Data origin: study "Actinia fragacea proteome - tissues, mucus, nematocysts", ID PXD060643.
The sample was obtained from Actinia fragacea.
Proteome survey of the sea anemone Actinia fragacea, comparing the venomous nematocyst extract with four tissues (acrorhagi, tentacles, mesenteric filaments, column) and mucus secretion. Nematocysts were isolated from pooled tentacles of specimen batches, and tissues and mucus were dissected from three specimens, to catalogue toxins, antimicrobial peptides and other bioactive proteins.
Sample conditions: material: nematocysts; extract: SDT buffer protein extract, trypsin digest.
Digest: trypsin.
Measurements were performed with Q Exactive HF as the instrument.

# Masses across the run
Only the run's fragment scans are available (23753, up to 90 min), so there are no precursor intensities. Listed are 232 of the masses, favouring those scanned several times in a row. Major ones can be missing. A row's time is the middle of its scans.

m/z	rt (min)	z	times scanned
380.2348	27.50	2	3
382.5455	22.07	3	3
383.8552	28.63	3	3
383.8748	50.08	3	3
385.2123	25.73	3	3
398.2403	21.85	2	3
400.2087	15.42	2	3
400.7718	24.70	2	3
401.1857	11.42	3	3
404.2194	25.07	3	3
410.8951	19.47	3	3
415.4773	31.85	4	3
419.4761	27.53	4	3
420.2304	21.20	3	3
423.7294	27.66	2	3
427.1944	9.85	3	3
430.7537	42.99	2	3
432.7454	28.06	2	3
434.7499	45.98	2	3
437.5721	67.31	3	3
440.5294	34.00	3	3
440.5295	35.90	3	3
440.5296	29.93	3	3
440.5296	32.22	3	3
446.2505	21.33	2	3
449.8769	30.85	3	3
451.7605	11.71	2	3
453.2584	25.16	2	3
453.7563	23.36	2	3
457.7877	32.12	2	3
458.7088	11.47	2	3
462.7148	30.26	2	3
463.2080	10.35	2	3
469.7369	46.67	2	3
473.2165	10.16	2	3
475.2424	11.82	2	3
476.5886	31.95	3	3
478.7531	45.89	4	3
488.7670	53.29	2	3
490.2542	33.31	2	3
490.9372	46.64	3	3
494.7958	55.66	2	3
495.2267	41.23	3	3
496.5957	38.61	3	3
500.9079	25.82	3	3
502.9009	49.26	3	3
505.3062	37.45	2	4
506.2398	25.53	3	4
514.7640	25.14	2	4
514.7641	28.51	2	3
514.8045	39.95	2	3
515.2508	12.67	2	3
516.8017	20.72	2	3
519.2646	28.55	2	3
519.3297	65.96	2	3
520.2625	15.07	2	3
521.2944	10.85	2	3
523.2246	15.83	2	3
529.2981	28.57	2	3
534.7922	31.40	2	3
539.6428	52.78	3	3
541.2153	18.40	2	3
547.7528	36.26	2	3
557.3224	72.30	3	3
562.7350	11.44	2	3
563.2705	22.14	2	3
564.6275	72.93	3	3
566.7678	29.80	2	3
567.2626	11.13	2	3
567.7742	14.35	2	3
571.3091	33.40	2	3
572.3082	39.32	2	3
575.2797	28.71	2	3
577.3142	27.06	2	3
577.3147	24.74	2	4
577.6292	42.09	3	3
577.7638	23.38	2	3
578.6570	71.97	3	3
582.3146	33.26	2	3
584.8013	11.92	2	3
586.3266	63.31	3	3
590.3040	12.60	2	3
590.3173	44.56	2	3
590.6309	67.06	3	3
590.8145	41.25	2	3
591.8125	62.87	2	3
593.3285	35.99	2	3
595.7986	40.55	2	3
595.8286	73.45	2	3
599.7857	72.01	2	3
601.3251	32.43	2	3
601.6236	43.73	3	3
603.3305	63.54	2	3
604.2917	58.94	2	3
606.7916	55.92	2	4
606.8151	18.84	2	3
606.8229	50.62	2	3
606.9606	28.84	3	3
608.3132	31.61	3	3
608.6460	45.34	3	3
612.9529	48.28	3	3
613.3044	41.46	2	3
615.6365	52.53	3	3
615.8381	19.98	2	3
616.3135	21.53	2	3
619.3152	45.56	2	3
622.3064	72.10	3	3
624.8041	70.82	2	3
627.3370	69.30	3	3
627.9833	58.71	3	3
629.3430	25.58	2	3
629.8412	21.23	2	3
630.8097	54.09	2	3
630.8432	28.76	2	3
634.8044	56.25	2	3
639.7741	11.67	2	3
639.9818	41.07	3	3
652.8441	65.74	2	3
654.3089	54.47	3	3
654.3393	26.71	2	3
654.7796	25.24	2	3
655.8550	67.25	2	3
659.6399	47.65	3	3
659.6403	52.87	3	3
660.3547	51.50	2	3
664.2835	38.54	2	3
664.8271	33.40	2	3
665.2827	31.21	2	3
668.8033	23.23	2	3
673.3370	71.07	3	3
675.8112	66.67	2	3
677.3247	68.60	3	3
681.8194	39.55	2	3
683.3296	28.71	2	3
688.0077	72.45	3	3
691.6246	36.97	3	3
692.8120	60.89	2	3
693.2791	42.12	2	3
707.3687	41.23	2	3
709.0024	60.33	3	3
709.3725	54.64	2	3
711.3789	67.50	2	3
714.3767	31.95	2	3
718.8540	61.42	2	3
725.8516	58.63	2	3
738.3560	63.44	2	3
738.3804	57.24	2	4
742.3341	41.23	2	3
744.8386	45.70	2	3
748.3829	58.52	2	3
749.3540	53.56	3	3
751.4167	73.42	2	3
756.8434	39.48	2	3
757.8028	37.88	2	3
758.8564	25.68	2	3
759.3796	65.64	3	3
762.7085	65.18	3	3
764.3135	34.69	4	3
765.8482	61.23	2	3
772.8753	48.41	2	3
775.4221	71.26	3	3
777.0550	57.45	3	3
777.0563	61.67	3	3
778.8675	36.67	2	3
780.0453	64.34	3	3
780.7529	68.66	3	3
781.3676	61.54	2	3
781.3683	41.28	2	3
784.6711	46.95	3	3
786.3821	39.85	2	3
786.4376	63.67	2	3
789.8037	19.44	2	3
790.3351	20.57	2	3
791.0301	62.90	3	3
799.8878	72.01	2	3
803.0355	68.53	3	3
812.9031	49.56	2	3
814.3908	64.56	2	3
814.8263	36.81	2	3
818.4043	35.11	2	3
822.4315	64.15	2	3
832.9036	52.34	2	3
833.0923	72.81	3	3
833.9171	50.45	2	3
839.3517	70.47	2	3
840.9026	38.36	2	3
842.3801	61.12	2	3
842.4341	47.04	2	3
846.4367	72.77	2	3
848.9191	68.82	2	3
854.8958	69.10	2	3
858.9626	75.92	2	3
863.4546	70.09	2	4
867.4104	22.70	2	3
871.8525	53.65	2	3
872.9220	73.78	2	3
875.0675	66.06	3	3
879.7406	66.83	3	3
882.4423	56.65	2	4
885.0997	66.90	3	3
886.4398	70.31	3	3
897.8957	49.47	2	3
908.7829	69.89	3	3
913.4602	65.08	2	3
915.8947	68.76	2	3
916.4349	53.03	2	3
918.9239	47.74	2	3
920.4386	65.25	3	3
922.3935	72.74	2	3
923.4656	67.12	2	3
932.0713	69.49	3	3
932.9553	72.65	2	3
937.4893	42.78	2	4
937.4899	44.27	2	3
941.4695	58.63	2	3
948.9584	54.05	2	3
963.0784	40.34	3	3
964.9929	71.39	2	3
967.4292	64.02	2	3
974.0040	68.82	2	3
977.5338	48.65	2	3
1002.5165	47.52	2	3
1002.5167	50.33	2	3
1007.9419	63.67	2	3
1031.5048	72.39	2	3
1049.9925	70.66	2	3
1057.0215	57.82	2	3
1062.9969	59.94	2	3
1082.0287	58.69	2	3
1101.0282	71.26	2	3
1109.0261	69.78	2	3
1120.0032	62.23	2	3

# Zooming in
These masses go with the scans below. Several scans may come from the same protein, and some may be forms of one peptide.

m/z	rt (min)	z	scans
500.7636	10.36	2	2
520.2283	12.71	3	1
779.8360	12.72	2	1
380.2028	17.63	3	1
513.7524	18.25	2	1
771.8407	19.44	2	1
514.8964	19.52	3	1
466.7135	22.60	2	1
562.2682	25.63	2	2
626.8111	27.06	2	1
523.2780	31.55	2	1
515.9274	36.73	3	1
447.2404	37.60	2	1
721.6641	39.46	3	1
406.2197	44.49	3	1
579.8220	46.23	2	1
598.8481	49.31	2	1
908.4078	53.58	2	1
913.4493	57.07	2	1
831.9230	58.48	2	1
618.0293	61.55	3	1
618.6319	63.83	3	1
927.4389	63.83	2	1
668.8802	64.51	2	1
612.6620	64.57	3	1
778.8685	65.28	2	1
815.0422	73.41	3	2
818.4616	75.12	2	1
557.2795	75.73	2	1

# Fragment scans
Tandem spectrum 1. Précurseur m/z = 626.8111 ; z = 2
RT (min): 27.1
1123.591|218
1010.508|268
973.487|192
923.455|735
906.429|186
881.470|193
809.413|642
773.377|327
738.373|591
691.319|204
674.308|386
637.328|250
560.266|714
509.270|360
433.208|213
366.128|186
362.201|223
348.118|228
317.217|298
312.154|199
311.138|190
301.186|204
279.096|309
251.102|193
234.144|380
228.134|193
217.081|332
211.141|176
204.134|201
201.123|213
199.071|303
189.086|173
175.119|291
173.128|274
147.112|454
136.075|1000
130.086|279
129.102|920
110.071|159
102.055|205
Plausible peptides:
1. ESINATQFQSK 99%
Protein: Sorting nexin-4-like (LOC116301336, A0A6P8II71, Actinia tenebrosa)
Peak assignments:
m/z 129.102: y1-H2O
m/z 923.455: y8
m/z 809.413: y7
m/z 738.373: y6
m/z 147.112: y1
m/z 234.144: y2
m/z 509.270: y4
m/z 217.081: b2
m/z 199.071: b2-H2O
m/z 130.086: y1-NH3
m/z 173.128: SI-CO internal
m/z 637.328: y5
m/z 362.201: y3
m/z 201.123: SI internal
m/z 102.055: a1
m/z 312.154: b3-H2O
m/z 228.134: IN internal
m/z 906.429: y8-NH3
m/z 189.086: a2

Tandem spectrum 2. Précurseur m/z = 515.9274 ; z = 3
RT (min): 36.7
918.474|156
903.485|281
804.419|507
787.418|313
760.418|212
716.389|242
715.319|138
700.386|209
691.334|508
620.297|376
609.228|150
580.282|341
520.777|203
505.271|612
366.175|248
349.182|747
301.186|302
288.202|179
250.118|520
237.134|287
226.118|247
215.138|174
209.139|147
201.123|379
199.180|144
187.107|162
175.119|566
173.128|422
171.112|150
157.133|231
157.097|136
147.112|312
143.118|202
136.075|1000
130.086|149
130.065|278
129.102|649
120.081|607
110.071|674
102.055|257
Plausible peptides:
1. NYEVHVLADGVSSR 99%
Protein: Isochorismatase domain-containing protein 1-like (LOC116298467, A0A6P8I4K3, Actinia tenebrosa)
Peak assignments:
m/z 136.075: Y immonium
m/z 349.182: y3
m/z 110.071: H immonium
m/z 129.102: GV-CO internal
m/z 505.271: y5
m/z 175.119: y1
m/z 250.118: a2
m/z 691.334: y7
m/z 804.419: y8
m/z 620.297: y6
m/z 237.134: VH internal
m/z 903.485: y9
m/z 102.055: E immonium
m/z 366.175: EVH internal
m/z 520.777: y10 2+
m/z 187.107: VS internal
m/z 209.139: VH-CO internal
m/z 157.097: GV internal

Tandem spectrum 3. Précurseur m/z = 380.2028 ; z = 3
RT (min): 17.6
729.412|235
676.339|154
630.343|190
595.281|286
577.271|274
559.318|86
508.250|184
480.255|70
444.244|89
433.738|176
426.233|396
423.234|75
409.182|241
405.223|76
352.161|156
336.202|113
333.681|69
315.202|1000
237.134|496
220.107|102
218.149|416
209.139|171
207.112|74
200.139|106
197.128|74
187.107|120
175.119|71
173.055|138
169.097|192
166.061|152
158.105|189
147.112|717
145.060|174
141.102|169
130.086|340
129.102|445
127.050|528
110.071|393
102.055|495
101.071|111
Plausible peptides:
1. GDVHVSVEPAK with an M+1 precursor 90%
Protein: Filamin-A-like (LOC116305872, A0A6P8IWE9, Actinia tenebrosa)
Peak assignments:
m/z 315.202: y3
m/z 147.112: y1
m/z 237.134: VH internal
m/z 102.055: E immonium
m/z 129.102: y1-H2O
m/z 218.149: y2
m/z 426.233: y4-H2O
m/z 110.071: H immonium
m/z 130.086: y1-NH3
m/z 595.281: b6
m/z 577.271: b6-H2O
m/z 409.182: b4
m/z 729.412: y7
m/z 169.097: PA internal
m/z 630.343: y6
m/z 158.105: y3 2+
m/z 508.250: b5
m/z 433.738: y8 2+
m/z 145.060: a2
m/z 209.139: VH-CO internal
m/z 141.102: PA-CO internal
m/z 352.161: DVH internal
m/z 676.339: b7-H2O
m/z 173.055: b2
m/z 187.107: VS internal
m/z 336.202: VHV internal
m/z 200.139: y2-H2O
m/z 444.244: y4
m/z 423.234: VHVS internal
m/z 480.255: a5

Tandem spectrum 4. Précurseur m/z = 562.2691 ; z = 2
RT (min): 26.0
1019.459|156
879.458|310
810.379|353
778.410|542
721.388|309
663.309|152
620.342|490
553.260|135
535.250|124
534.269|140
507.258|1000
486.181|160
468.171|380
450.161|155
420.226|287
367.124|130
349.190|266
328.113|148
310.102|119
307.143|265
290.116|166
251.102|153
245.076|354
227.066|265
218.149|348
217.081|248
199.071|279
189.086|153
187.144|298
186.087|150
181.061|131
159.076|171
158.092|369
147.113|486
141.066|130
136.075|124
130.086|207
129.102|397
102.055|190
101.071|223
Plausible peptides:
1. NAQFENLC[+57.0215]K 90%
Protein: Heat shock protein HSP 90-alpha-like (LOC116301725, A0A6P8IJR4, Actinia tenebrosa)
Peak assignments:
m/z 147.113: y1
m/z 129.102: y1-H2O
m/z 158.092: a2
m/z 810.379: y6
m/z 420.226: y3
m/z 307.143: y2
m/z 101.071: Q immonium
m/z 130.086: y1-NH3
m/z 102.055: E immonium
m/z 290.116: y2-NH3
m/z 663.309: y5
m/z 186.087: b2
m/z 534.269: y4
m/z 553.260: precursor-H2O 2+

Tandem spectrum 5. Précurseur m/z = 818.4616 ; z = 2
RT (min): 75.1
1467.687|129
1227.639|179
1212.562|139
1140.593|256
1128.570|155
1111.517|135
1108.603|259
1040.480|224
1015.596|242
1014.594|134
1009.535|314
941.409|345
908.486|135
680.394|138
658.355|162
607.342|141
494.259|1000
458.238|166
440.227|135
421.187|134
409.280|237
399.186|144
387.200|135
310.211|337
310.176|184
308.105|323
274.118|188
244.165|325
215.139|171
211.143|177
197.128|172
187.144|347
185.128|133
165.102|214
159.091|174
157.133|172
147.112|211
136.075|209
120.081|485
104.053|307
Plausible peptides:
1. VPLVVYFSPAATFPK 90%
Protein: Carnitine O-acetyltransferase-like (LOC116290208, A0A6P8HKE6, Actinia tenebrosa)
Peak assignments:
m/z 120.081: F immonium
m/z 310.211: b3
m/z 244.165: y2
m/z 409.280: b4
m/z 147.112: y1
m/z 136.075: Y immonium
m/z 1227.639: y11
m/z 197.128: b2
m/z 1128.570: y10

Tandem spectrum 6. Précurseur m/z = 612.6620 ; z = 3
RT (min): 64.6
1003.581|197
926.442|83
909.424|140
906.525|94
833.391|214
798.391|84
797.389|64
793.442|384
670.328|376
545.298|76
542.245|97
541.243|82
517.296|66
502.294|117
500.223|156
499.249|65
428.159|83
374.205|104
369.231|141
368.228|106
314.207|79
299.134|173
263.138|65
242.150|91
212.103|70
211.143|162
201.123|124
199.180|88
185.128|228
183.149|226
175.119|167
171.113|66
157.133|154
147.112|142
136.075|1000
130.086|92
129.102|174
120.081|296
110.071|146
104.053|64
Plausible peptides:
1. HSQFIGYPIYLQLEK 99%
Protein: Heat shock protein HSP 90-alpha-like (LOC116301725, A0A6P8IJR4, Actinia tenebrosa)
Peak assignments:
m/z 136.075: Y immonium
m/z 793.442: y6
m/z 670.328: b6
m/z 120.081: F immonium
m/z 183.149: PI-CO internal
m/z 833.391: b7
m/z 1003.581: y8
m/z 129.102: y1-H2O
m/z 211.143: PI internal
m/z 500.223: b4
m/z 110.071: H immonium
m/z 147.112: y1
m/z 502.294: y8 2+
m/z 374.205: YPI internal
m/z 906.525: y7
m/z 130.086: y1-NH3
m/z 242.150: LQ internal
m/z 517.296: y4
m/z 171.113: IG internal

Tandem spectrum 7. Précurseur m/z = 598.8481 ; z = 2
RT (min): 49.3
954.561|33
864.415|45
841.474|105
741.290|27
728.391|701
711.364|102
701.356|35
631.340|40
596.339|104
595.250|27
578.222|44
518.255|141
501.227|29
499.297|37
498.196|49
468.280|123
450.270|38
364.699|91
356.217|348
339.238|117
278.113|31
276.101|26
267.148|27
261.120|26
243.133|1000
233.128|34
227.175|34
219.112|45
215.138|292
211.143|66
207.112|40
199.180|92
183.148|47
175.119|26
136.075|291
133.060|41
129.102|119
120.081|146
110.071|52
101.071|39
Plausible peptides:
1. IEIIPLKEQN 99%
Protein: Heat shock protein HSP 90-alpha-like (LOC116301725, A0A6P8IJR4, Actinia tenebrosa)
Peak assignments:
m/z 243.133: b2
m/z 728.391: y6
m/z 356.217: b3
m/z 215.138: a2
m/z 518.255: y4
m/z 468.280: PLKE internal
m/z 339.238: PLK internal
m/z 841.474: y7
m/z 596.339: PLKEQ internal
m/z 711.364: y6-NH3
m/z 199.180: II-CO internal
m/z 364.699: y6 2+
m/z 211.143: IP internal
m/z 183.148: IP-CO internal
m/z 133.060: y1
m/z 631.340: y5
m/z 101.071: Q immonium
m/z 227.175: II internal
m/z 954.561: y8
m/z 501.227: y4-NH3
m/z 261.120: y2

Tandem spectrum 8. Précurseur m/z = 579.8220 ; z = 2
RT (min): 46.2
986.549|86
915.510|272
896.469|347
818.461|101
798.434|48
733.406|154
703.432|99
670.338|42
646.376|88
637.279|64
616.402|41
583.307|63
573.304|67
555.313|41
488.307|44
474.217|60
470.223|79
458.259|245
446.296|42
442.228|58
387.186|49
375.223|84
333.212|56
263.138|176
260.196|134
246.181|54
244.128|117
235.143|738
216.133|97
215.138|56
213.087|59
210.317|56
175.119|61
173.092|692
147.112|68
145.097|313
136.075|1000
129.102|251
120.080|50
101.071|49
Plausible peptides:
1. TAAPDSGLLSKV 99%
Protein: Isochorismatase domain-containing protein 1-like (LOC116298467, A0A6P8I4K3, Actinia tenebrosa)
Peak assignments:
m/z 173.092: b2
m/z 145.097: a2
m/z 915.510: y9
m/z 458.259: y9 2+
m/z 244.128: b3
m/z 818.461: y8
m/z 703.432: y7
m/z 216.133: a3
m/z 986.549: y10
m/z 470.223: PDSGL internal
m/z 583.307: PDSGLL internal
m/z 333.212: y3
m/z 246.181: y2
m/z 446.296: y4
m/z 616.402: y6

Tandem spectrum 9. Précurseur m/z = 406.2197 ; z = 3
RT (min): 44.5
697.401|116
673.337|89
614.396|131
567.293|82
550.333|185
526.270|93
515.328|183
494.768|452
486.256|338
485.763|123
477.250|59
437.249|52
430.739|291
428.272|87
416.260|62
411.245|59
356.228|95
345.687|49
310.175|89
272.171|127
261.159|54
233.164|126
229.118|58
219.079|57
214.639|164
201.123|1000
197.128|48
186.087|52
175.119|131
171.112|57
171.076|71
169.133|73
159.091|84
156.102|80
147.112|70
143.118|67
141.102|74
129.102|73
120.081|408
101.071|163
Plausible peptides:
1. DIQGIFDRPR 99%
Protein: Cytochrome P450 20A1-like (LOC116307122, A0A6P8J5B6, Actinia tenebrosa)
Peak assignments:
m/z 201.123: a2
m/z 494.768: y8 2+
m/z 120.081: F immonium
m/z 486.256: y8-NH3 2+
m/z 430.739: y7 2+
m/z 214.639: y3 2+
m/z 101.071: Q immonium
m/z 175.119: y1
m/z 272.171: y2
m/z 233.164: IF-CO internal
m/z 485.763: y8-H2O 2+
m/z 526.270: y4-NH3
m/z 673.337: y5-NH3
m/z 428.272: y3
m/z 143.118: GI-CO internal
m/z 411.245: y3-NH3
m/z 229.118: b2
m/z 171.112: GI internal
m/z 261.159: IF internal
m/z 186.087: QG internal
m/z 345.687: y5 2+

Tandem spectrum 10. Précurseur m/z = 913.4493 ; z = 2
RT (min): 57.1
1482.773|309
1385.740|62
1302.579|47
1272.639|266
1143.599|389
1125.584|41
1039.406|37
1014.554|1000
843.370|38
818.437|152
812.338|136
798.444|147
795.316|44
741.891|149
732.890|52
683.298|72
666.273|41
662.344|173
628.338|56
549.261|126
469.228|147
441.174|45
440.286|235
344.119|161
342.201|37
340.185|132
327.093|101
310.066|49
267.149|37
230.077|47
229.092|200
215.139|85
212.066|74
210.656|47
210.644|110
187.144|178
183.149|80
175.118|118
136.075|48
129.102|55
Plausible peptides:
1. NNDPLEEPVGVLGTTDR 99%
Protein: Carnitine O-acetyltransferase-like (LOC116290208, A0A6P8HKE6, Actinia tenebrosa)
Peak assignments:
m/z 1014.554: y10
m/z 1143.599: y11
m/z 1482.773: y14
m/z 1272.639: y12
m/z 229.092: b2
m/z 662.344: y6
m/z 344.119: b3
m/z 818.437: y8
m/z 741.891: y14 2+
m/z 469.228: PLEE internal
m/z 812.338: b7
m/z 340.185: PLE internal
m/z 549.261: y5
m/z 175.118: y1
m/z 327.093: b3-NH3
m/z 212.066: b2-NH3
m/z 683.298: b6
m/z 732.890: y14-H2O 2+
m/z 230.077: ND internal
m/z 441.174: b4
m/z 795.316: b7-NH3
m/z 1125.584: y11-H2O
m/z 666.273: b6-NH3

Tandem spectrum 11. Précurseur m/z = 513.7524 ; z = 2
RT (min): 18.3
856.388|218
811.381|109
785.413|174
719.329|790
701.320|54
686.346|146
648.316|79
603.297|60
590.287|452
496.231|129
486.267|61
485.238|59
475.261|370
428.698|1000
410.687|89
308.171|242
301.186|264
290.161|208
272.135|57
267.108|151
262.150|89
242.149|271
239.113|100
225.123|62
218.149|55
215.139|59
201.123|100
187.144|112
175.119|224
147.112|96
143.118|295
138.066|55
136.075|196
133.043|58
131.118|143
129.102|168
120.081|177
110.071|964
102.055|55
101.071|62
Plausible peptides:
1. GIHEDSVNR 99%
Protein: Heat shock protein HSP 90-alpha-like (LOC116301725, A0A6P8IJR4, Actinia tenebrosa)
Peak assignments:
m/z 428.698: y7 2+
m/z 110.071: H immonium
m/z 719.329: y6
m/z 590.287: y5
m/z 475.261: y4
m/z 143.118: a2
m/z 308.171: b3
m/z 175.119: y1
m/z 856.388: y7
m/z 290.161: b3-H2O
m/z 267.108: HE internal
m/z 239.113: HE-CO internal
m/z 485.238: y8 2+
m/z 272.135: y2-NH3
m/z 102.055: E immonium
m/z 701.320: y6-H2O

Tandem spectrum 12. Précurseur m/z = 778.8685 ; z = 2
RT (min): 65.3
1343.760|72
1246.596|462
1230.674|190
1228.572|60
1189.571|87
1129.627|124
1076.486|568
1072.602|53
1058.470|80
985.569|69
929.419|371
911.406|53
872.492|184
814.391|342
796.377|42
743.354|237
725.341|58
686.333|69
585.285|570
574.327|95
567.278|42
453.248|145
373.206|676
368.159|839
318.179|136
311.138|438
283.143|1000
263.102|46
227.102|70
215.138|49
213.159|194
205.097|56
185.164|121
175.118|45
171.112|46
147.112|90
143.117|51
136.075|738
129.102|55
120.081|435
Plausible peptides:
1. YFGLFDAGTPDPEK 99%
Protein: Uncharacterized protein LOC116297541 (LOC116297541, A0A6P8I287, Actinia tenebrosa)
Peak assignments:
m/z 283.143: a2
m/z 368.159: b3
m/z 136.075: Y immonium
m/z 373.206: y3
m/z 585.285: y5
m/z 1076.486: y10
m/z 1246.596: y12
m/z 311.138: b2
m/z 120.081: F immonium
m/z 929.419: y9
m/z 318.179: FGL internal
m/z 147.112: y1
m/z 1189.571: y11
m/z 1058.470: y10-H2O
m/z 227.102: PE internal
m/z 686.333: y6
m/z 1228.572: y12-H2O
m/z 205.097: FG internal
m/z 129.102: y1-H2O
m/z 911.406: y9-H2O
m/z 143.117: GL-CO internal
m/z 171.112: GL internal
m/z 263.102: FD internal
m/z 567.278: y5-H2O

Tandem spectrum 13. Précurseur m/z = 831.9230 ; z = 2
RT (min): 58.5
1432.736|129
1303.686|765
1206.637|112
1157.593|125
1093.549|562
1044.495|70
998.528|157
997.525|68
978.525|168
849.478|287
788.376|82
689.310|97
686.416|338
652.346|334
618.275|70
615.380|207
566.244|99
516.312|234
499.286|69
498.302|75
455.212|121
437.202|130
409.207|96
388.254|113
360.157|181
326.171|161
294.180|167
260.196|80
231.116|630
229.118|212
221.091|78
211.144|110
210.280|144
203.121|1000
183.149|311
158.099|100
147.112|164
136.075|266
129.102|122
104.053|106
Plausible peptides:
1. MVEPIDEYAVQQLK 99%
Protein: Heat shock protein HSP 90-alpha-like (LOC116301725, A0A6P8IJR4, Actinia tenebrosa)
Peak assignments:
m/z 203.121: a2
m/z 1303.686: y11
m/z 231.116: b2
m/z 1093.549: y9
m/z 686.416: y6
m/z 652.346: y11 2+
m/z 183.149: PI-CO internal
m/z 849.478: y7
m/z 136.075: Y immonium
m/z 516.312: y4
m/z 229.118: VE internal
m/z 615.380: y5
m/z 360.157: b3
m/z 978.525: y8
m/z 147.112: y1
m/z 326.171: VEP internal
m/z 1432.736: y12
m/z 129.102: y1-H2O
m/z 455.212: EPID internal
m/z 388.254: y3
m/z 1206.637: y10
m/z 211.144: PI internal
m/z 104.053: M immonium
m/z 689.310: PIDEYA internal
m/z 260.196: y2
m/z 498.302: y4-H2O
m/z 618.275: PIDEY internal
m/z 499.286: y4-NH3

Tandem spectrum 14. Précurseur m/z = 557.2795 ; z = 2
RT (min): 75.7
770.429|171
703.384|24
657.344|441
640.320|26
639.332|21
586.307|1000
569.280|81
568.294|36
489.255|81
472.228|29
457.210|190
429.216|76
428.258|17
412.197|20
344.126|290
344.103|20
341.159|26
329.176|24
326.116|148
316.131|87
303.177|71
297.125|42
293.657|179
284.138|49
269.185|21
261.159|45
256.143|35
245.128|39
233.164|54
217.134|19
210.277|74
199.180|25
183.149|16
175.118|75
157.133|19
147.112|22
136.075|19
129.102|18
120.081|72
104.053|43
Plausible peptides:
1. C[+39.9949]SILAPWGAR 70%
2. something unlisted 30%
Protein: Cytochrome P450 20A1-like (LOC116307122, A0A6P8J5B6, Actinia tenebrosa), if the peptide is right
Peak assignments:
m/z 586.307: y5
m/z 657.344: y6
m/z 344.126: b3
m/z 457.210: b4
m/z 293.657: y5 2+
m/z 770.429: y7
m/z 326.116: b3-H2O
m/z 316.131: a3
m/z 489.255: y4
m/z 569.280: y5-NH3
m/z 429.216: a4
m/z 175.118: y1
m/z 303.177: y3
m/z 284.138: PW internal
m/z 256.143: PW-CO internal
m/z 472.228: y4-NH3
m/z 341.159: PWG internal
m/z 640.320: y6-NH3
m/z 329.176: y6 2+
m/z 412.197: APWG internal

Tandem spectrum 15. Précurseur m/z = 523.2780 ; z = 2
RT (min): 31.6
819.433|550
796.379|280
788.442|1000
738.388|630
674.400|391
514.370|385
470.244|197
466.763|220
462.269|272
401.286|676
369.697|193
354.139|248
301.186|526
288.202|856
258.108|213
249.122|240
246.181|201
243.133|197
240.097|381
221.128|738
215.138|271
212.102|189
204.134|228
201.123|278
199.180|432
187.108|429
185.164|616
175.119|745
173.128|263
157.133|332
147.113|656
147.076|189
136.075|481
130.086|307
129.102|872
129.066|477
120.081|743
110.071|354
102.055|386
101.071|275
Plausible peptides:
1. EQNC[+57.0215]LIIR 98%
Protein: Heat shock protein HSP 90-alpha-like (LOC116301725, A0A6P8IJR4, Actinia tenebrosa)
Peak assignments:
m/z 788.442: y6
m/z 288.202: y2
m/z 175.119: y1
m/z 401.286: y3
m/z 674.400: y5
m/z 102.055: a1
m/z 514.370: y4
m/z 240.097: b2-H2O
m/z 101.071: Q immonium
m/z 354.139: b3-H2O
m/z 258.108: b2

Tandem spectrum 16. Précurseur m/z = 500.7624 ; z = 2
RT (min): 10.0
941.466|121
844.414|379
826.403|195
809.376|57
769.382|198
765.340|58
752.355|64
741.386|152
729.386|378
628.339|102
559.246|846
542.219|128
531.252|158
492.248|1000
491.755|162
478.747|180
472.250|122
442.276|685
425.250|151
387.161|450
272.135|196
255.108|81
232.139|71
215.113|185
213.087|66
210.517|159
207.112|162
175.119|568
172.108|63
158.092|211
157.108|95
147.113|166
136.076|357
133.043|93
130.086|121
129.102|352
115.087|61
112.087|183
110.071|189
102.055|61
Plausible peptides:
1. RDTGEPLGR 99%
Protein: Heat shock protein HSP 90-alpha-like (LOC116301725, A0A6P8IJR4, Actinia tenebrosa)
Peak assignments:
m/z 492.248: precursor-NH3 2+
m/z 559.246: b5
m/z 442.276: y4
m/z 175.119: y1
m/z 844.414: y8
m/z 729.386: y7
m/z 158.092: y1-NH3
m/z 769.382: b7
m/z 272.135: b2
m/z 826.403: b8
m/z 215.113: y2-NH3
m/z 112.087: R-NH3 immonium
m/z 491.755: precursor-H2O 2+
m/z 531.252: a5
m/z 741.386: a7
m/z 425.250: y4-NH3
m/z 542.219: b5-NH3
m/z 628.339: y6
m/z 157.108: y1-H2O
m/z 255.108: b2-NH3
m/z 232.139: y2
m/z 752.355: b7-NH3
m/z 102.055: E immonium
m/z 809.376: b8-NH3

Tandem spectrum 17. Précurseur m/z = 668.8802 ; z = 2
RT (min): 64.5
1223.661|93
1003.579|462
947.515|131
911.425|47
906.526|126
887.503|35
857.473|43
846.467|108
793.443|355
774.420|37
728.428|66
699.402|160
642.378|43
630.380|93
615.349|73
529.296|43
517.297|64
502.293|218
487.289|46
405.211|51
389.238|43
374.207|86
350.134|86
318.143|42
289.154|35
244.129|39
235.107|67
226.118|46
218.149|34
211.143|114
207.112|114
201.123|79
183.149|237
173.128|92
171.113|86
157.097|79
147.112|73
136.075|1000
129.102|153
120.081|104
Against scan 6, the neutral mass is about 499.22 Da lighter. Recurring here: scan 6's y1, y4, y6, y7, y8 and y8 2+. Moved by the same mass: that scan's b6 to 171.113 (b2 here).
Plausible peptides:
1. IGYPIYLQLEK 99%
Protein: Heat shock protein HSP 90-alpha-like (LOC116301725, A0A6P8IJR4, Actinia tenebrosa)
Peak assignments:
m/z 136.075: Y immonium
m/z 1003.579: y8
m/z 793.443: y6
m/z 183.149: PI-CO internal
m/z 502.293: y8 2+
m/z 129.102: y1-H2O
m/z 906.526: y7
m/z 211.143: PI internal
m/z 630.380: y5
m/z 1223.661: y10
m/z 374.207: YPI internal
m/z 171.113: b2
m/z 147.112: y1
m/z 615.349: PIYLQ internal
m/z 728.428: PIYLQL internal
m/z 517.297: y4
m/z 405.211: YLQ internal
m/z 487.289: PIYL internal
m/z 389.238: y3
m/z 318.143: GYP internal

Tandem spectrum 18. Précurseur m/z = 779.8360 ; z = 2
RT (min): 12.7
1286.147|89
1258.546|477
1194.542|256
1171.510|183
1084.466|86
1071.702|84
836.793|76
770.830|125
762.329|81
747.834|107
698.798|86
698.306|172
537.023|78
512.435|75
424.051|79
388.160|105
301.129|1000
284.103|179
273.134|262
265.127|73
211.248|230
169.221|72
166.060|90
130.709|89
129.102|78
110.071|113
Plausible peptides:
1. YHSSTSGDEM[+15.9949]TSLK 90%
Protein: Heat shock protein HSP 90-alpha-like (LOC116301725, A0A6P8IJR4, Actinia tenebrosa)
Peak assignments:
m/z 301.129: b2
m/z 1258.546: y12
m/z 273.134: a2
m/z 1194.542: y12-CH4SO
m/z 1171.510: y11
m/z 698.306: y13 2+
m/z 770.830: precursor-H2O 2+
m/z 110.071: H immonium
m/z 747.834: precursor-CH4SO 2+
m/z 388.160: b3
m/z 129.102: y1-H2O

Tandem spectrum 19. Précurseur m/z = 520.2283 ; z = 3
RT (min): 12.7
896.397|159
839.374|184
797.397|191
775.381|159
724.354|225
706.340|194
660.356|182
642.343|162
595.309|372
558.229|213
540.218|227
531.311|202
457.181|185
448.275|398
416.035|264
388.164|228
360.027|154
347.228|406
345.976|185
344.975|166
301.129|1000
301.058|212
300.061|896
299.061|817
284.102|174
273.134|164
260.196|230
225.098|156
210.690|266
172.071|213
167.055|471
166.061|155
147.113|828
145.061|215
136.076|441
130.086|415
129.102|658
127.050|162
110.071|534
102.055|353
Plausible peptides:
1. YHSSTSGDEM[+15.9949]TSLK 99%
Protein: Heat shock protein HSP 90-alpha-like (LOC116301725, A0A6P8IJR4, Actinia tenebrosa)
Peak assignments:
m/z 301.129: b2
m/z 147.113: y1
m/z 129.102: y1-H2O
m/z 110.071: H immonium
m/z 136.076: Y immonium
m/z 130.086: y1-NH3
m/z 347.228: y3
m/z 448.275: y4
m/z 595.309: y5
m/z 102.055: E immonium
m/z 260.196: y2
m/z 388.164: b3
m/z 724.354: y6
m/z 145.061: SG internal
m/z 558.229: b5-H2O
m/z 531.311: y5-CH4SO
m/z 706.340: y6-H2O
m/z 457.181: b4-H2O
m/z 839.374: y7
m/z 660.356: y6-CH4SO
m/z 273.134: a2
m/z 127.050: SG-H2O internal
m/z 775.381: y7-CH4SO
m/z 896.397: y8
m/z 225.098: HS internal

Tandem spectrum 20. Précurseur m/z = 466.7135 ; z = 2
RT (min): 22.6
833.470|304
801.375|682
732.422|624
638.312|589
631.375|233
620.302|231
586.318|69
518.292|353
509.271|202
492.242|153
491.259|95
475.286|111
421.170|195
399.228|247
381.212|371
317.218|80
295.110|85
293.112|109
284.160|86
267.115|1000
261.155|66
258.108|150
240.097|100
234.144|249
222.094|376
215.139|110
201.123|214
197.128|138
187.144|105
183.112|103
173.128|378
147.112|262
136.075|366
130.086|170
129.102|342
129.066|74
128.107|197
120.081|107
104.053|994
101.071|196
Plausible peptides:
1. MYEQFSK 99%
Protein: Heat shock protein HSP 90-alpha-like (LOC116301725, A0A6P8IJR4, Actinia tenebrosa)
Peak assignments:
m/z 267.115: a2
m/z 104.053: M immonium
m/z 801.375: y6
m/z 638.312: y5
m/z 381.212: y3
m/z 136.075: Y immonium
m/z 129.102: y1-H2O
m/z 147.112: y1
m/z 234.144: y2
m/z 620.302: y5-H2O
m/z 509.271: y4
m/z 101.071: Q immonium
m/z 421.170: YEQ internal
m/z 130.086: y1-NH3
m/z 492.242: y4-NH3
m/z 258.108: EQ internal
m/z 293.112: YE internal
m/z 120.081: F immonium
m/z 240.097: EQ-H2O internal
m/z 491.259: y4-H2O
m/z 295.110: b2

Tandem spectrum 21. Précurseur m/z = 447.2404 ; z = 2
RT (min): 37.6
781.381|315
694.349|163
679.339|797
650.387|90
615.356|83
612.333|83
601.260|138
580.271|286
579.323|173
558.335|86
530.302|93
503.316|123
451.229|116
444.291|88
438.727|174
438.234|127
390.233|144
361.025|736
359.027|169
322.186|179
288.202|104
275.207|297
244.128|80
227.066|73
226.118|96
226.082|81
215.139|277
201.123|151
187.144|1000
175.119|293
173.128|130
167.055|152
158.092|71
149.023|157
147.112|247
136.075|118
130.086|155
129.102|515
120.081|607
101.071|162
Plausible peptides:
1. TLVEEFR 99%
Protein: Carnitine O-acetyltransferase-like (LOC116290208, A0A6P8HKE6, Actinia tenebrosa)
Peak assignments:
m/z 187.144: a2
m/z 679.339: y5
m/z 120.081: F immonium
m/z 175.119: y1
m/z 580.271: y4
m/z 215.139: b2
m/z 322.186: y2
m/z 438.727: precursor-NH3 2+
m/z 438.234: precursor-H2O 2+
m/z 451.229: y3
m/z 158.092: y1-NH3

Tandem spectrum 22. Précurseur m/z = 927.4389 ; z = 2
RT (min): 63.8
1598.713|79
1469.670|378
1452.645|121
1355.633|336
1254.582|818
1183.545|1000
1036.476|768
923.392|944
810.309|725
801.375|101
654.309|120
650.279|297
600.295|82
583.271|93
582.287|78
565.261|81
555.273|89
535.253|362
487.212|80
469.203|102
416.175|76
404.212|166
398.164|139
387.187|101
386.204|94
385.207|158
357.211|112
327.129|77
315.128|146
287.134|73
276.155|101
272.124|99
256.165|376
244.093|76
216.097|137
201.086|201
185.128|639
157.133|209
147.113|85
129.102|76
Plausible peptides:
1. LAAENTAFLLC[+57.0215]DMQEK 99%
Protein: Isochorismatase domain-containing protein 1-like (LOC116298467, A0A6P8I4K3, Actinia tenebrosa)
Peak assignments:
m/z 1183.545: y9
m/z 923.392: y7
m/z 1254.582: y10
m/z 1036.476: y8
m/z 810.309: y6
m/z 185.128: b2
m/z 1469.670: y12
m/z 256.165: b3
m/z 535.253: y4
m/z 1355.633: y11
m/z 650.279: y5
m/z 157.133: a2
m/z 201.086: AE internal
m/z 404.212: y3
m/z 385.207: b4
m/z 315.128: AEN internal
m/z 216.097: NT internal
m/z 1452.645: y12-NH3
m/z 654.309: b7-NH3
m/z 357.211: a4
m/z 276.155: y2
m/z 387.187: y3-NH3
m/z 801.375: b8-NH3
m/z 272.124: AAE internal
m/z 386.204: y3-H2O
m/z 583.271: b6-NH3
m/z 147.113: y1
m/z 600.295: b6
m/z 1598.713: y13
m/z 582.287: b6-H2O
m/z 416.175: AENT internal
m/z 129.102: y1-H2O
m/z 244.093: EN internal
m/z 287.134: NTA internal

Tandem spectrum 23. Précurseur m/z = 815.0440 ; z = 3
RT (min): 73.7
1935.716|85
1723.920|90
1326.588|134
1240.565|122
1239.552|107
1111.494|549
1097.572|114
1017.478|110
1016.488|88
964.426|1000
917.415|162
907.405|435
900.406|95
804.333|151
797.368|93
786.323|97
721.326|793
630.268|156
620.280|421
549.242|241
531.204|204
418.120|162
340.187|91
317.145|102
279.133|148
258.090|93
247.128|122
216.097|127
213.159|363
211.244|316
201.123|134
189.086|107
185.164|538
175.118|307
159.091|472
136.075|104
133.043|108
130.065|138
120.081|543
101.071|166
Plausible peptides:
1. LVSSPC[+57.0215]C[+57.0215]IVTSQFGWTANMER 99%
Protein: Heat shock protein HSP 90-alpha-like (LOC116301725, A0A6P8IJR4, Actinia tenebrosa)
Peak assignments:
m/z 964.426: y8
m/z 721.326: y6
m/z 1111.494: y9
m/z 120.081: F immonium
m/z 185.164: a2
m/z 159.091: W immonium
m/z 907.405: y7
m/z 620.280: y5
m/z 213.159: b2
m/z 175.118: y1
m/z 549.242: y4
m/z 531.204: PC[+57.0215]C[+57.0215]I internal
m/z 101.071: Q immonium
m/z 418.120: PC[+57.0215]C[+57.0215] internal
m/z 917.415: b8
m/z 630.268: PC[+57.0215]C[+57.0215]IV internal
m/z 804.333: b7
m/z 1326.588: y11
m/z 201.123: VT internal
m/z 216.097: SQ internal
m/z 1240.565: y10 M+1
m/z 133.043: C(cam) immonium
m/z 1239.552: y10
m/z 189.086: TS internal
m/z 317.145: TSQ internal
m/z 786.323: b7-H2O
m/z 900.406: y15 2+
m/z 258.090: PC[+57.0215] internal
m/z 1016.488: b9

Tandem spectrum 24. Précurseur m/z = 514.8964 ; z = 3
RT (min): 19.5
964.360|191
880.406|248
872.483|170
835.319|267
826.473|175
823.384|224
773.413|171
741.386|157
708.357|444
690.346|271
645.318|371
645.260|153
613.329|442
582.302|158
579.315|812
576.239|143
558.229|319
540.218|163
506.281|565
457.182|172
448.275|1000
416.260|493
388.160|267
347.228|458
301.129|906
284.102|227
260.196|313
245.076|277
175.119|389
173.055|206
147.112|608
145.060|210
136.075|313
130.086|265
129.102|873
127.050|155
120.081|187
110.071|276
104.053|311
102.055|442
Relative to scan 19, this peptide measures about 16.00 Da lighter. The peaks in common include that scan's b2, b3, y1, y2, y3 and y4. Shifted by that mass: that scan's y5 to 579.315, y6 to 708.357, y7 to 823.384, y8 to 880.406.
Plausible peptides:
1. YHSSTSGDEMTSLK 99%
Protein: Heat shock protein HSP 90-alpha-like (LOC116301725, A0A6P8IJR4, Actinia tenebrosa)
Peak assignments:
m/z 448.275: y4
m/z 301.129: b2
m/z 129.102: y1-H2O
m/z 579.315: y5
m/z 147.112: y1
m/z 347.228: y3
m/z 708.357: y6
m/z 102.055: E immonium
m/z 558.229: b5-H2O
m/z 136.075: Y immonium
m/z 260.196: y2
m/z 104.053: M immonium
m/z 245.076: DE internal
m/z 110.071: H immonium
m/z 690.346: y6-H2O
m/z 835.319: b8
m/z 388.160: b3
m/z 130.086: y1-NH3
m/z 880.406: y8
m/z 823.384: y7
m/z 145.060: SG internal
m/z 173.055: GD internal
m/z 964.360: b9
m/z 457.182: b4-H2O
m/z 127.050: SG-H2O internal
m/z 645.260: b6-H2O
m/z 576.239: b5
Likely interfering peptide: RVLEDQLR, 2+, precursor 514.80. Ions: y1 175.119, y3 416.260, b5 613.329, b6 741.386, y6 773.413, y7 872.483

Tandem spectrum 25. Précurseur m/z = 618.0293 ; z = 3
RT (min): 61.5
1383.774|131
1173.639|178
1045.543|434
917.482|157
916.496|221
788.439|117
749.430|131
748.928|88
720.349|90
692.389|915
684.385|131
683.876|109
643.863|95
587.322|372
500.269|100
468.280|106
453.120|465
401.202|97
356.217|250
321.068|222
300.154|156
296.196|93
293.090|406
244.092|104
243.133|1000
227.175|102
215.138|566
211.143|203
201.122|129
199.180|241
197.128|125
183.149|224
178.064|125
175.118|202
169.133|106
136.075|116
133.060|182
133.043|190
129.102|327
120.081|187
Relative to scan 7, this peptide measures about 655.38 Da heavier. The peaks in common include that scan's b2 and b3. Moved by the same mass, divided by the ion's charge: scan 7's y1 to 788.439 (y6 here), y2 to 916.496 (y7 here), y4 to 1173.639 (y9 here), y6 to 1383.774 (y11 here), y6 2+ to 692.389 (y11 2+ here).
Plausible peptides:
1. IEIIPLKEQNC[+57.0215]LIIR 99%
Protein: Heat shock protein HSP 90-alpha-like (LOC116301725, A0A6P8IJR4, Actinia tenebrosa)
Peak assignments:
m/z 243.133: b2
m/z 692.389: y11 2+
m/z 215.138: a2
m/z 1045.543: y8
m/z 587.322: y9 2+
m/z 356.217: b3
m/z 199.180: II-CO internal
m/z 183.149: IP-CO internal
m/z 916.496: y7
m/z 211.143: IP internal
m/z 175.118: y1
m/z 133.043: C(cam) immonium
m/z 1173.639: y9
m/z 1383.774: y11
m/z 749.430: y12 2+ M+1
m/z 788.439: y6
m/z 683.876: y11-NH3 2+
m/z 468.280: PLKE internal
m/z 227.175: II internal
m/z 643.863: y10 2+
m/z 748.928: y12 2+

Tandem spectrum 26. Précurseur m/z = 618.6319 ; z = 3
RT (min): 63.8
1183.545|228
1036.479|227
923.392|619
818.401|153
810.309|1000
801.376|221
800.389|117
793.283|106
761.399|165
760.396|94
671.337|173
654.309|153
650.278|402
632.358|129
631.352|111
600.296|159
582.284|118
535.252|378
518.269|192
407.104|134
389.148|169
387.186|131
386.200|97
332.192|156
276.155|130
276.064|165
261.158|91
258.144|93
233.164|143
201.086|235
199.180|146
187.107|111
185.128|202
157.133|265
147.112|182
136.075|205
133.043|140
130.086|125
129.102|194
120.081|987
The same neutral mass as scan 22, in a different charge state and at about the same time. Shared peaks include scan 22's y1, y2, y4, y5, y6, y7, y8 and y9.
Plausible peptides:
1. LAAENTAFLLC[+57.0215]DMQEK 99%
Protein: Isochorismatase domain-containing protein 1-like (LOC116298467, A0A6P8I4K3, Actinia tenebrosa)
Peak assignments:
m/z 810.309: y6
m/z 120.081: F immonium
m/z 923.392: y7
m/z 650.278: y5
m/z 535.252: y4
m/z 157.133: a2
m/z 201.086: AE internal
m/z 1183.545: y9
m/z 1036.479: y8
m/z 801.376: b8-NH3
m/z 185.128: b2
m/z 129.102: y1-H2O
m/z 147.112: y1
m/z 671.337: b7
m/z 389.148: LC[+57.0215]D internal
m/z 276.064: C[+57.0215]D internal
m/z 600.296: b6
m/z 654.309: b7-NH3
m/z 818.401: b8
m/z 233.164: FL-CO internal
m/z 133.043: C(cam) immonium
m/z 407.104: C[+57.0215]DM internal
m/z 387.186: y3-NH3
m/z 276.155: y2
m/z 130.086: y1-NH3
m/z 582.284: b6-H2O
m/z 800.389: b8-H2O
m/z 793.283: y6-NH3
m/z 386.200: y3-H2O
m/z 258.144: y2-H2O
m/z 261.158: FL internal

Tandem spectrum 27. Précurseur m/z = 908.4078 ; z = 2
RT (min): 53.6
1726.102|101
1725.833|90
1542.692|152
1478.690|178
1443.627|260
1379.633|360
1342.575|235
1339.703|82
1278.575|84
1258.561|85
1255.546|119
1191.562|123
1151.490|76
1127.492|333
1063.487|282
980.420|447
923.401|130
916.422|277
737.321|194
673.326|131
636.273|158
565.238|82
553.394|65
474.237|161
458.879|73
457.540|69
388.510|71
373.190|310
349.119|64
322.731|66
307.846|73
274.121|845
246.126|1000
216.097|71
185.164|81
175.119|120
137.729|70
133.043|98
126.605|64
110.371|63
Plausible peptides:
1. C[+57.0215]IVTSQFGWTANM[+15.9949]ER 99%
Protein: Heat shock protein HSP 90-alpha-like (LOC116301725, A0A6P8IJR4, Actinia tenebrosa)
Peak assignments:
m/z 246.126: a2
m/z 274.121: b2
m/z 980.420: y8
m/z 1379.633: y12-CH4SO
m/z 1127.492: y9
m/z 373.190: b3
m/z 1063.487: y9-CH4SO
m/z 916.422: y8-CH4SO
m/z 1443.627: y12
m/z 1342.575: y11
m/z 737.321: y6
m/z 1478.690: y13-CH4SO
m/z 474.237: b4
m/z 636.273: y5
m/z 1542.692: y13
m/z 673.326: y6-CH4SO
m/z 923.401: y7
m/z 175.119: y1
m/z 1255.546: y10
m/z 133.043: a1
m/z 1278.575: y11-CH4SO
m/z 565.238: y4
m/z 216.097: SQ internal

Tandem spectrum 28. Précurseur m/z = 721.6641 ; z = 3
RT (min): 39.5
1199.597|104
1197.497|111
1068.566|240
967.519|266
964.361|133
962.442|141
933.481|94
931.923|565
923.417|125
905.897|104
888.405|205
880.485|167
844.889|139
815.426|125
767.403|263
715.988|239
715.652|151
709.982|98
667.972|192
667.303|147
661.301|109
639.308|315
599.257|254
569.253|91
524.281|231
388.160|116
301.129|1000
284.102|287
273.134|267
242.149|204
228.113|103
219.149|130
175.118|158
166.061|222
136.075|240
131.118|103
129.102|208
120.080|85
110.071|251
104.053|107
Compared with scan 24, the neutral mass is about 620.30 Da heavier. The peaks in common include scan 24's b2, b3 and b9. Moved by the same mass: that scan's y1 to 767.403 (y6 here), y2 to 880.485 (y7 here), y3 to 967.519 (y8 here), y4 to 1068.566 (y9 here), y5 to 1199.597 (y10 here).
Plausible peptides:
1. YHSSTSGDEMTSLKDYVSR 90%
Protein: Heat shock protein HSP 90-alpha-like (LOC116301725, A0A6P8IJR4, Actinia tenebrosa)
Peak assignments:
m/z 301.129: b2
m/z 931.923: y17 2+
m/z 639.308: y5
m/z 273.134: a2
m/z 967.519: y8
m/z 767.403: y6
m/z 110.071: H immonium
m/z 136.075: Y immonium
m/z 1068.566: y9
m/z 715.988: precursor-NH3 3+
m/z 524.281: y4
m/z 888.405: y16 2+
m/z 880.485: y7
m/z 175.118: y1
m/z 715.652: precursor-H2O 3+
m/z 667.303: y18 3+
m/z 844.889: y15 2+
m/z 964.361: b9
m/z 923.417: y17-NH3 2+
m/z 388.160: b3
m/z 104.053: M immonium
m/z 1199.597: y10

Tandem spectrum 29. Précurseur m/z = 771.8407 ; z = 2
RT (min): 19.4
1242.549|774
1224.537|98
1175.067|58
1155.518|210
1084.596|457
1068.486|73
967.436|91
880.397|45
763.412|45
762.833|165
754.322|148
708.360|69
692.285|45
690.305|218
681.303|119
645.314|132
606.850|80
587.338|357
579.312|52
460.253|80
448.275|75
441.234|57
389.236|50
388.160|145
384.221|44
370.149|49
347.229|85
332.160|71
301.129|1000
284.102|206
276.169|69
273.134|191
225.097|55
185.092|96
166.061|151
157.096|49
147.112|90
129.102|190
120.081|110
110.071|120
The same neutral mass as scan 24, in a different charge state and at about the same time. Recurring here: scan 24's b2, b3, y1, y3, y4, y5, y6 and y8.
Plausible peptides:
1. YHSSTSGDEMTSLK 99%
Protein: Heat shock protein HSP 90-alpha-like (LOC116301725, A0A6P8IJR4, Actinia tenebrosa)
Peak assignments:
m/z 301.129: b2
m/z 1242.549: y12
m/z 690.305: y13 2+
m/z 1155.518: y11
m/z 273.134: a2
m/z 129.102: y1-H2O
m/z 762.833: precursor-H2O 2+
m/z 388.160: b3
m/z 110.071: H immonium
m/z 681.303: y13-H2O 2+
m/z 1224.537: y12-H2O
m/z 967.436: y9
m/z 147.112: y1
m/z 347.229: y3
m/z 448.275: y4
m/z 1068.486: y10
m/z 708.360: y6
m/z 225.097: HS internal
m/z 579.312: y5
m/z 370.149: b3-H2O
m/z 880.397: y8
Likely interfering peptide: SPFKPTIKPAGDASK, 2+, precursor 772.43. Ions: b2 185.092, b3 332.160, b4 460.253, y7 645.314, y11 1084.596

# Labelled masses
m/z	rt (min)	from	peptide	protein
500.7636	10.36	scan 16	RDTGEPLGR	Heat shock protein HSP 90-alpha-like (A0A6P8IJR4)
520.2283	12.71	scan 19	YHSSTSGDEM[+15.9949]TSLK	Heat shock protein HSP 90-alpha-like (A0A6P8IJR4)
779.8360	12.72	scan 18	YHSSTSGDEM[+15.9949]TSLK	Heat shock protein HSP 90-alpha-like (A0A6P8IJR4)
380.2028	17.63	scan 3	GDVHVSVEPAK with an M+1 precursor	Filamin-A-like (A0A6P8IWE9)
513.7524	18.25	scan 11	GIHEDSVNR	Heat shock protein HSP 90-alpha-like (A0A6P8IJR4)
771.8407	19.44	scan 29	YHSSTSGDEMTSLK	Heat shock protein HSP 90-alpha-like (A0A6P8IJR4)
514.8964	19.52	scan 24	YHSSTSGDEMTSLK	Heat shock protein HSP 90-alpha-like (A0A6P8IJR4)
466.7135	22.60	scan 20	MYEQFSK	Heat shock protein HSP 90-alpha-like (A0A6P8IJR4)
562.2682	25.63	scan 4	NAQFENLC[+57.0215]K	Heat shock protein HSP 90-alpha-like (A0A6P8IJR4)
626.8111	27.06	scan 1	ESINATQFQSK	Sorting nexin-4-like (A0A6P8II71)
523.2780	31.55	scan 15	EQNC[+57.0215]LIIR	Heat shock protein HSP 90-alpha-like (A0A6P8IJR4)
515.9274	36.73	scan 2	NYEVHVLADGVSSR	Isochorismatase domain-containing protein 1-like (A0A6P8I4K3)
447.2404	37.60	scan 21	TLVEEFR	Carnitine O-acetyltransferase-like (A0A6P8HKE6)
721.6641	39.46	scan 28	YHSSTSGDEMTSLKDYVSR	Heat shock protein HSP 90-alpha-like (A0A6P8IJR4)
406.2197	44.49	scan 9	DIQGIFDRPR	Cytochrome P450 20A1-like (A0A6P8J5B6)
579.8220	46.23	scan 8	TAAPDSGLLSKV	Isochorismatase domain-containing protein 1-like (A0A6P8I4K3)
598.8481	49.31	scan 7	IEIIPLKEQN	Heat shock protein HSP 90-alpha-like (A0A6P8IJR4)
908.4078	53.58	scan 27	C[+57.0215]IVTSQFGWTANM[+15.9949]ER	Heat shock protein HSP 90-alpha-like (A0A6P8IJR4)
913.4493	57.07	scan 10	NNDPLEEPVGVLGTTDR	Carnitine O-acetyltransferase-like (A0A6P8HKE6)
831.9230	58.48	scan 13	MVEPIDEYAVQQLK	Heat shock protein HSP 90-alpha-like (A0A6P8IJR4)
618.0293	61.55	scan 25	IEIIPLKEQNC[+57.0215]LIIR	Heat shock protein HSP 90-alpha-like (A0A6P8IJR4)
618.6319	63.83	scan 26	LAAENTAFLLC[+57.0215]DMQEK	Isochorismatase domain-containing protein 1-like (A0A6P8I4K3)
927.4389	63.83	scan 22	LAAENTAFLLC[+57.0215]DMQEK	Isochorismatase domain-containing protein 1-like (A0A6P8I4K3)
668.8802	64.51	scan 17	IGYPIYLQLEK	Heat shock protein HSP 90-alpha-like (A0A6P8IJR4)
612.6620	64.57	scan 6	HSQFIGYPIYLQLEK	Heat shock protein HSP 90-alpha-like (A0A6P8IJR4)
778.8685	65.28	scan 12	YFGLFDAGTPDPEK	Uncharacterized protein LOC116297541 (A0A6P8I287)
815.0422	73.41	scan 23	LVSSPC[+57.0215]C[+57.0215]IVTSQFGWTANMER	Heat shock protein HSP 90-alpha-like (A0A6P8IJR4)
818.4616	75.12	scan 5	VPLVVYFSPAATFPK	Carnitine O-acetyltransferase-like (A0A6P8HKE6)
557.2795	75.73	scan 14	C[+39.9949]SILAPWGAR (uncertain)	Cytochrome P450 20A1-like (A0A6P8J5B6), if the peptide is right

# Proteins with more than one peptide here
- Scans 2, 8, 22 and 26: 3 peptides of Isochorismatase domain-containing protein 1-like (LOC116298467, A0A6P8I4K3, Actinia tenebrosa). These scans cover residues 8-23, 126-139 and 186-197 of its 197 residues.
- Scans 4, 6, 7, 11, 13, 15, 16, 17, 18, 19, 20, 23, 24, 25, 27, 28 and 29: 14 peptides of Heat shock protein HSP 90-alpha-like (LOC116301725, A0A6P8IJR4, Actinia tenebrosa). These scans cover residues 77-91, 173-181, 209-223, 431-437, 442-450, 459-477, 515-528, 559-567 and 586-606 of its 728 residues.
- Scans 5, 10 and 21: 3 peptides of Carnitine O-acetyltransferase-like (LOC116290208, A0A6P8HKE6, Actinia tenebrosa). These scans cover residues 89-95, 133-147 and 258-274 of its 649 residues.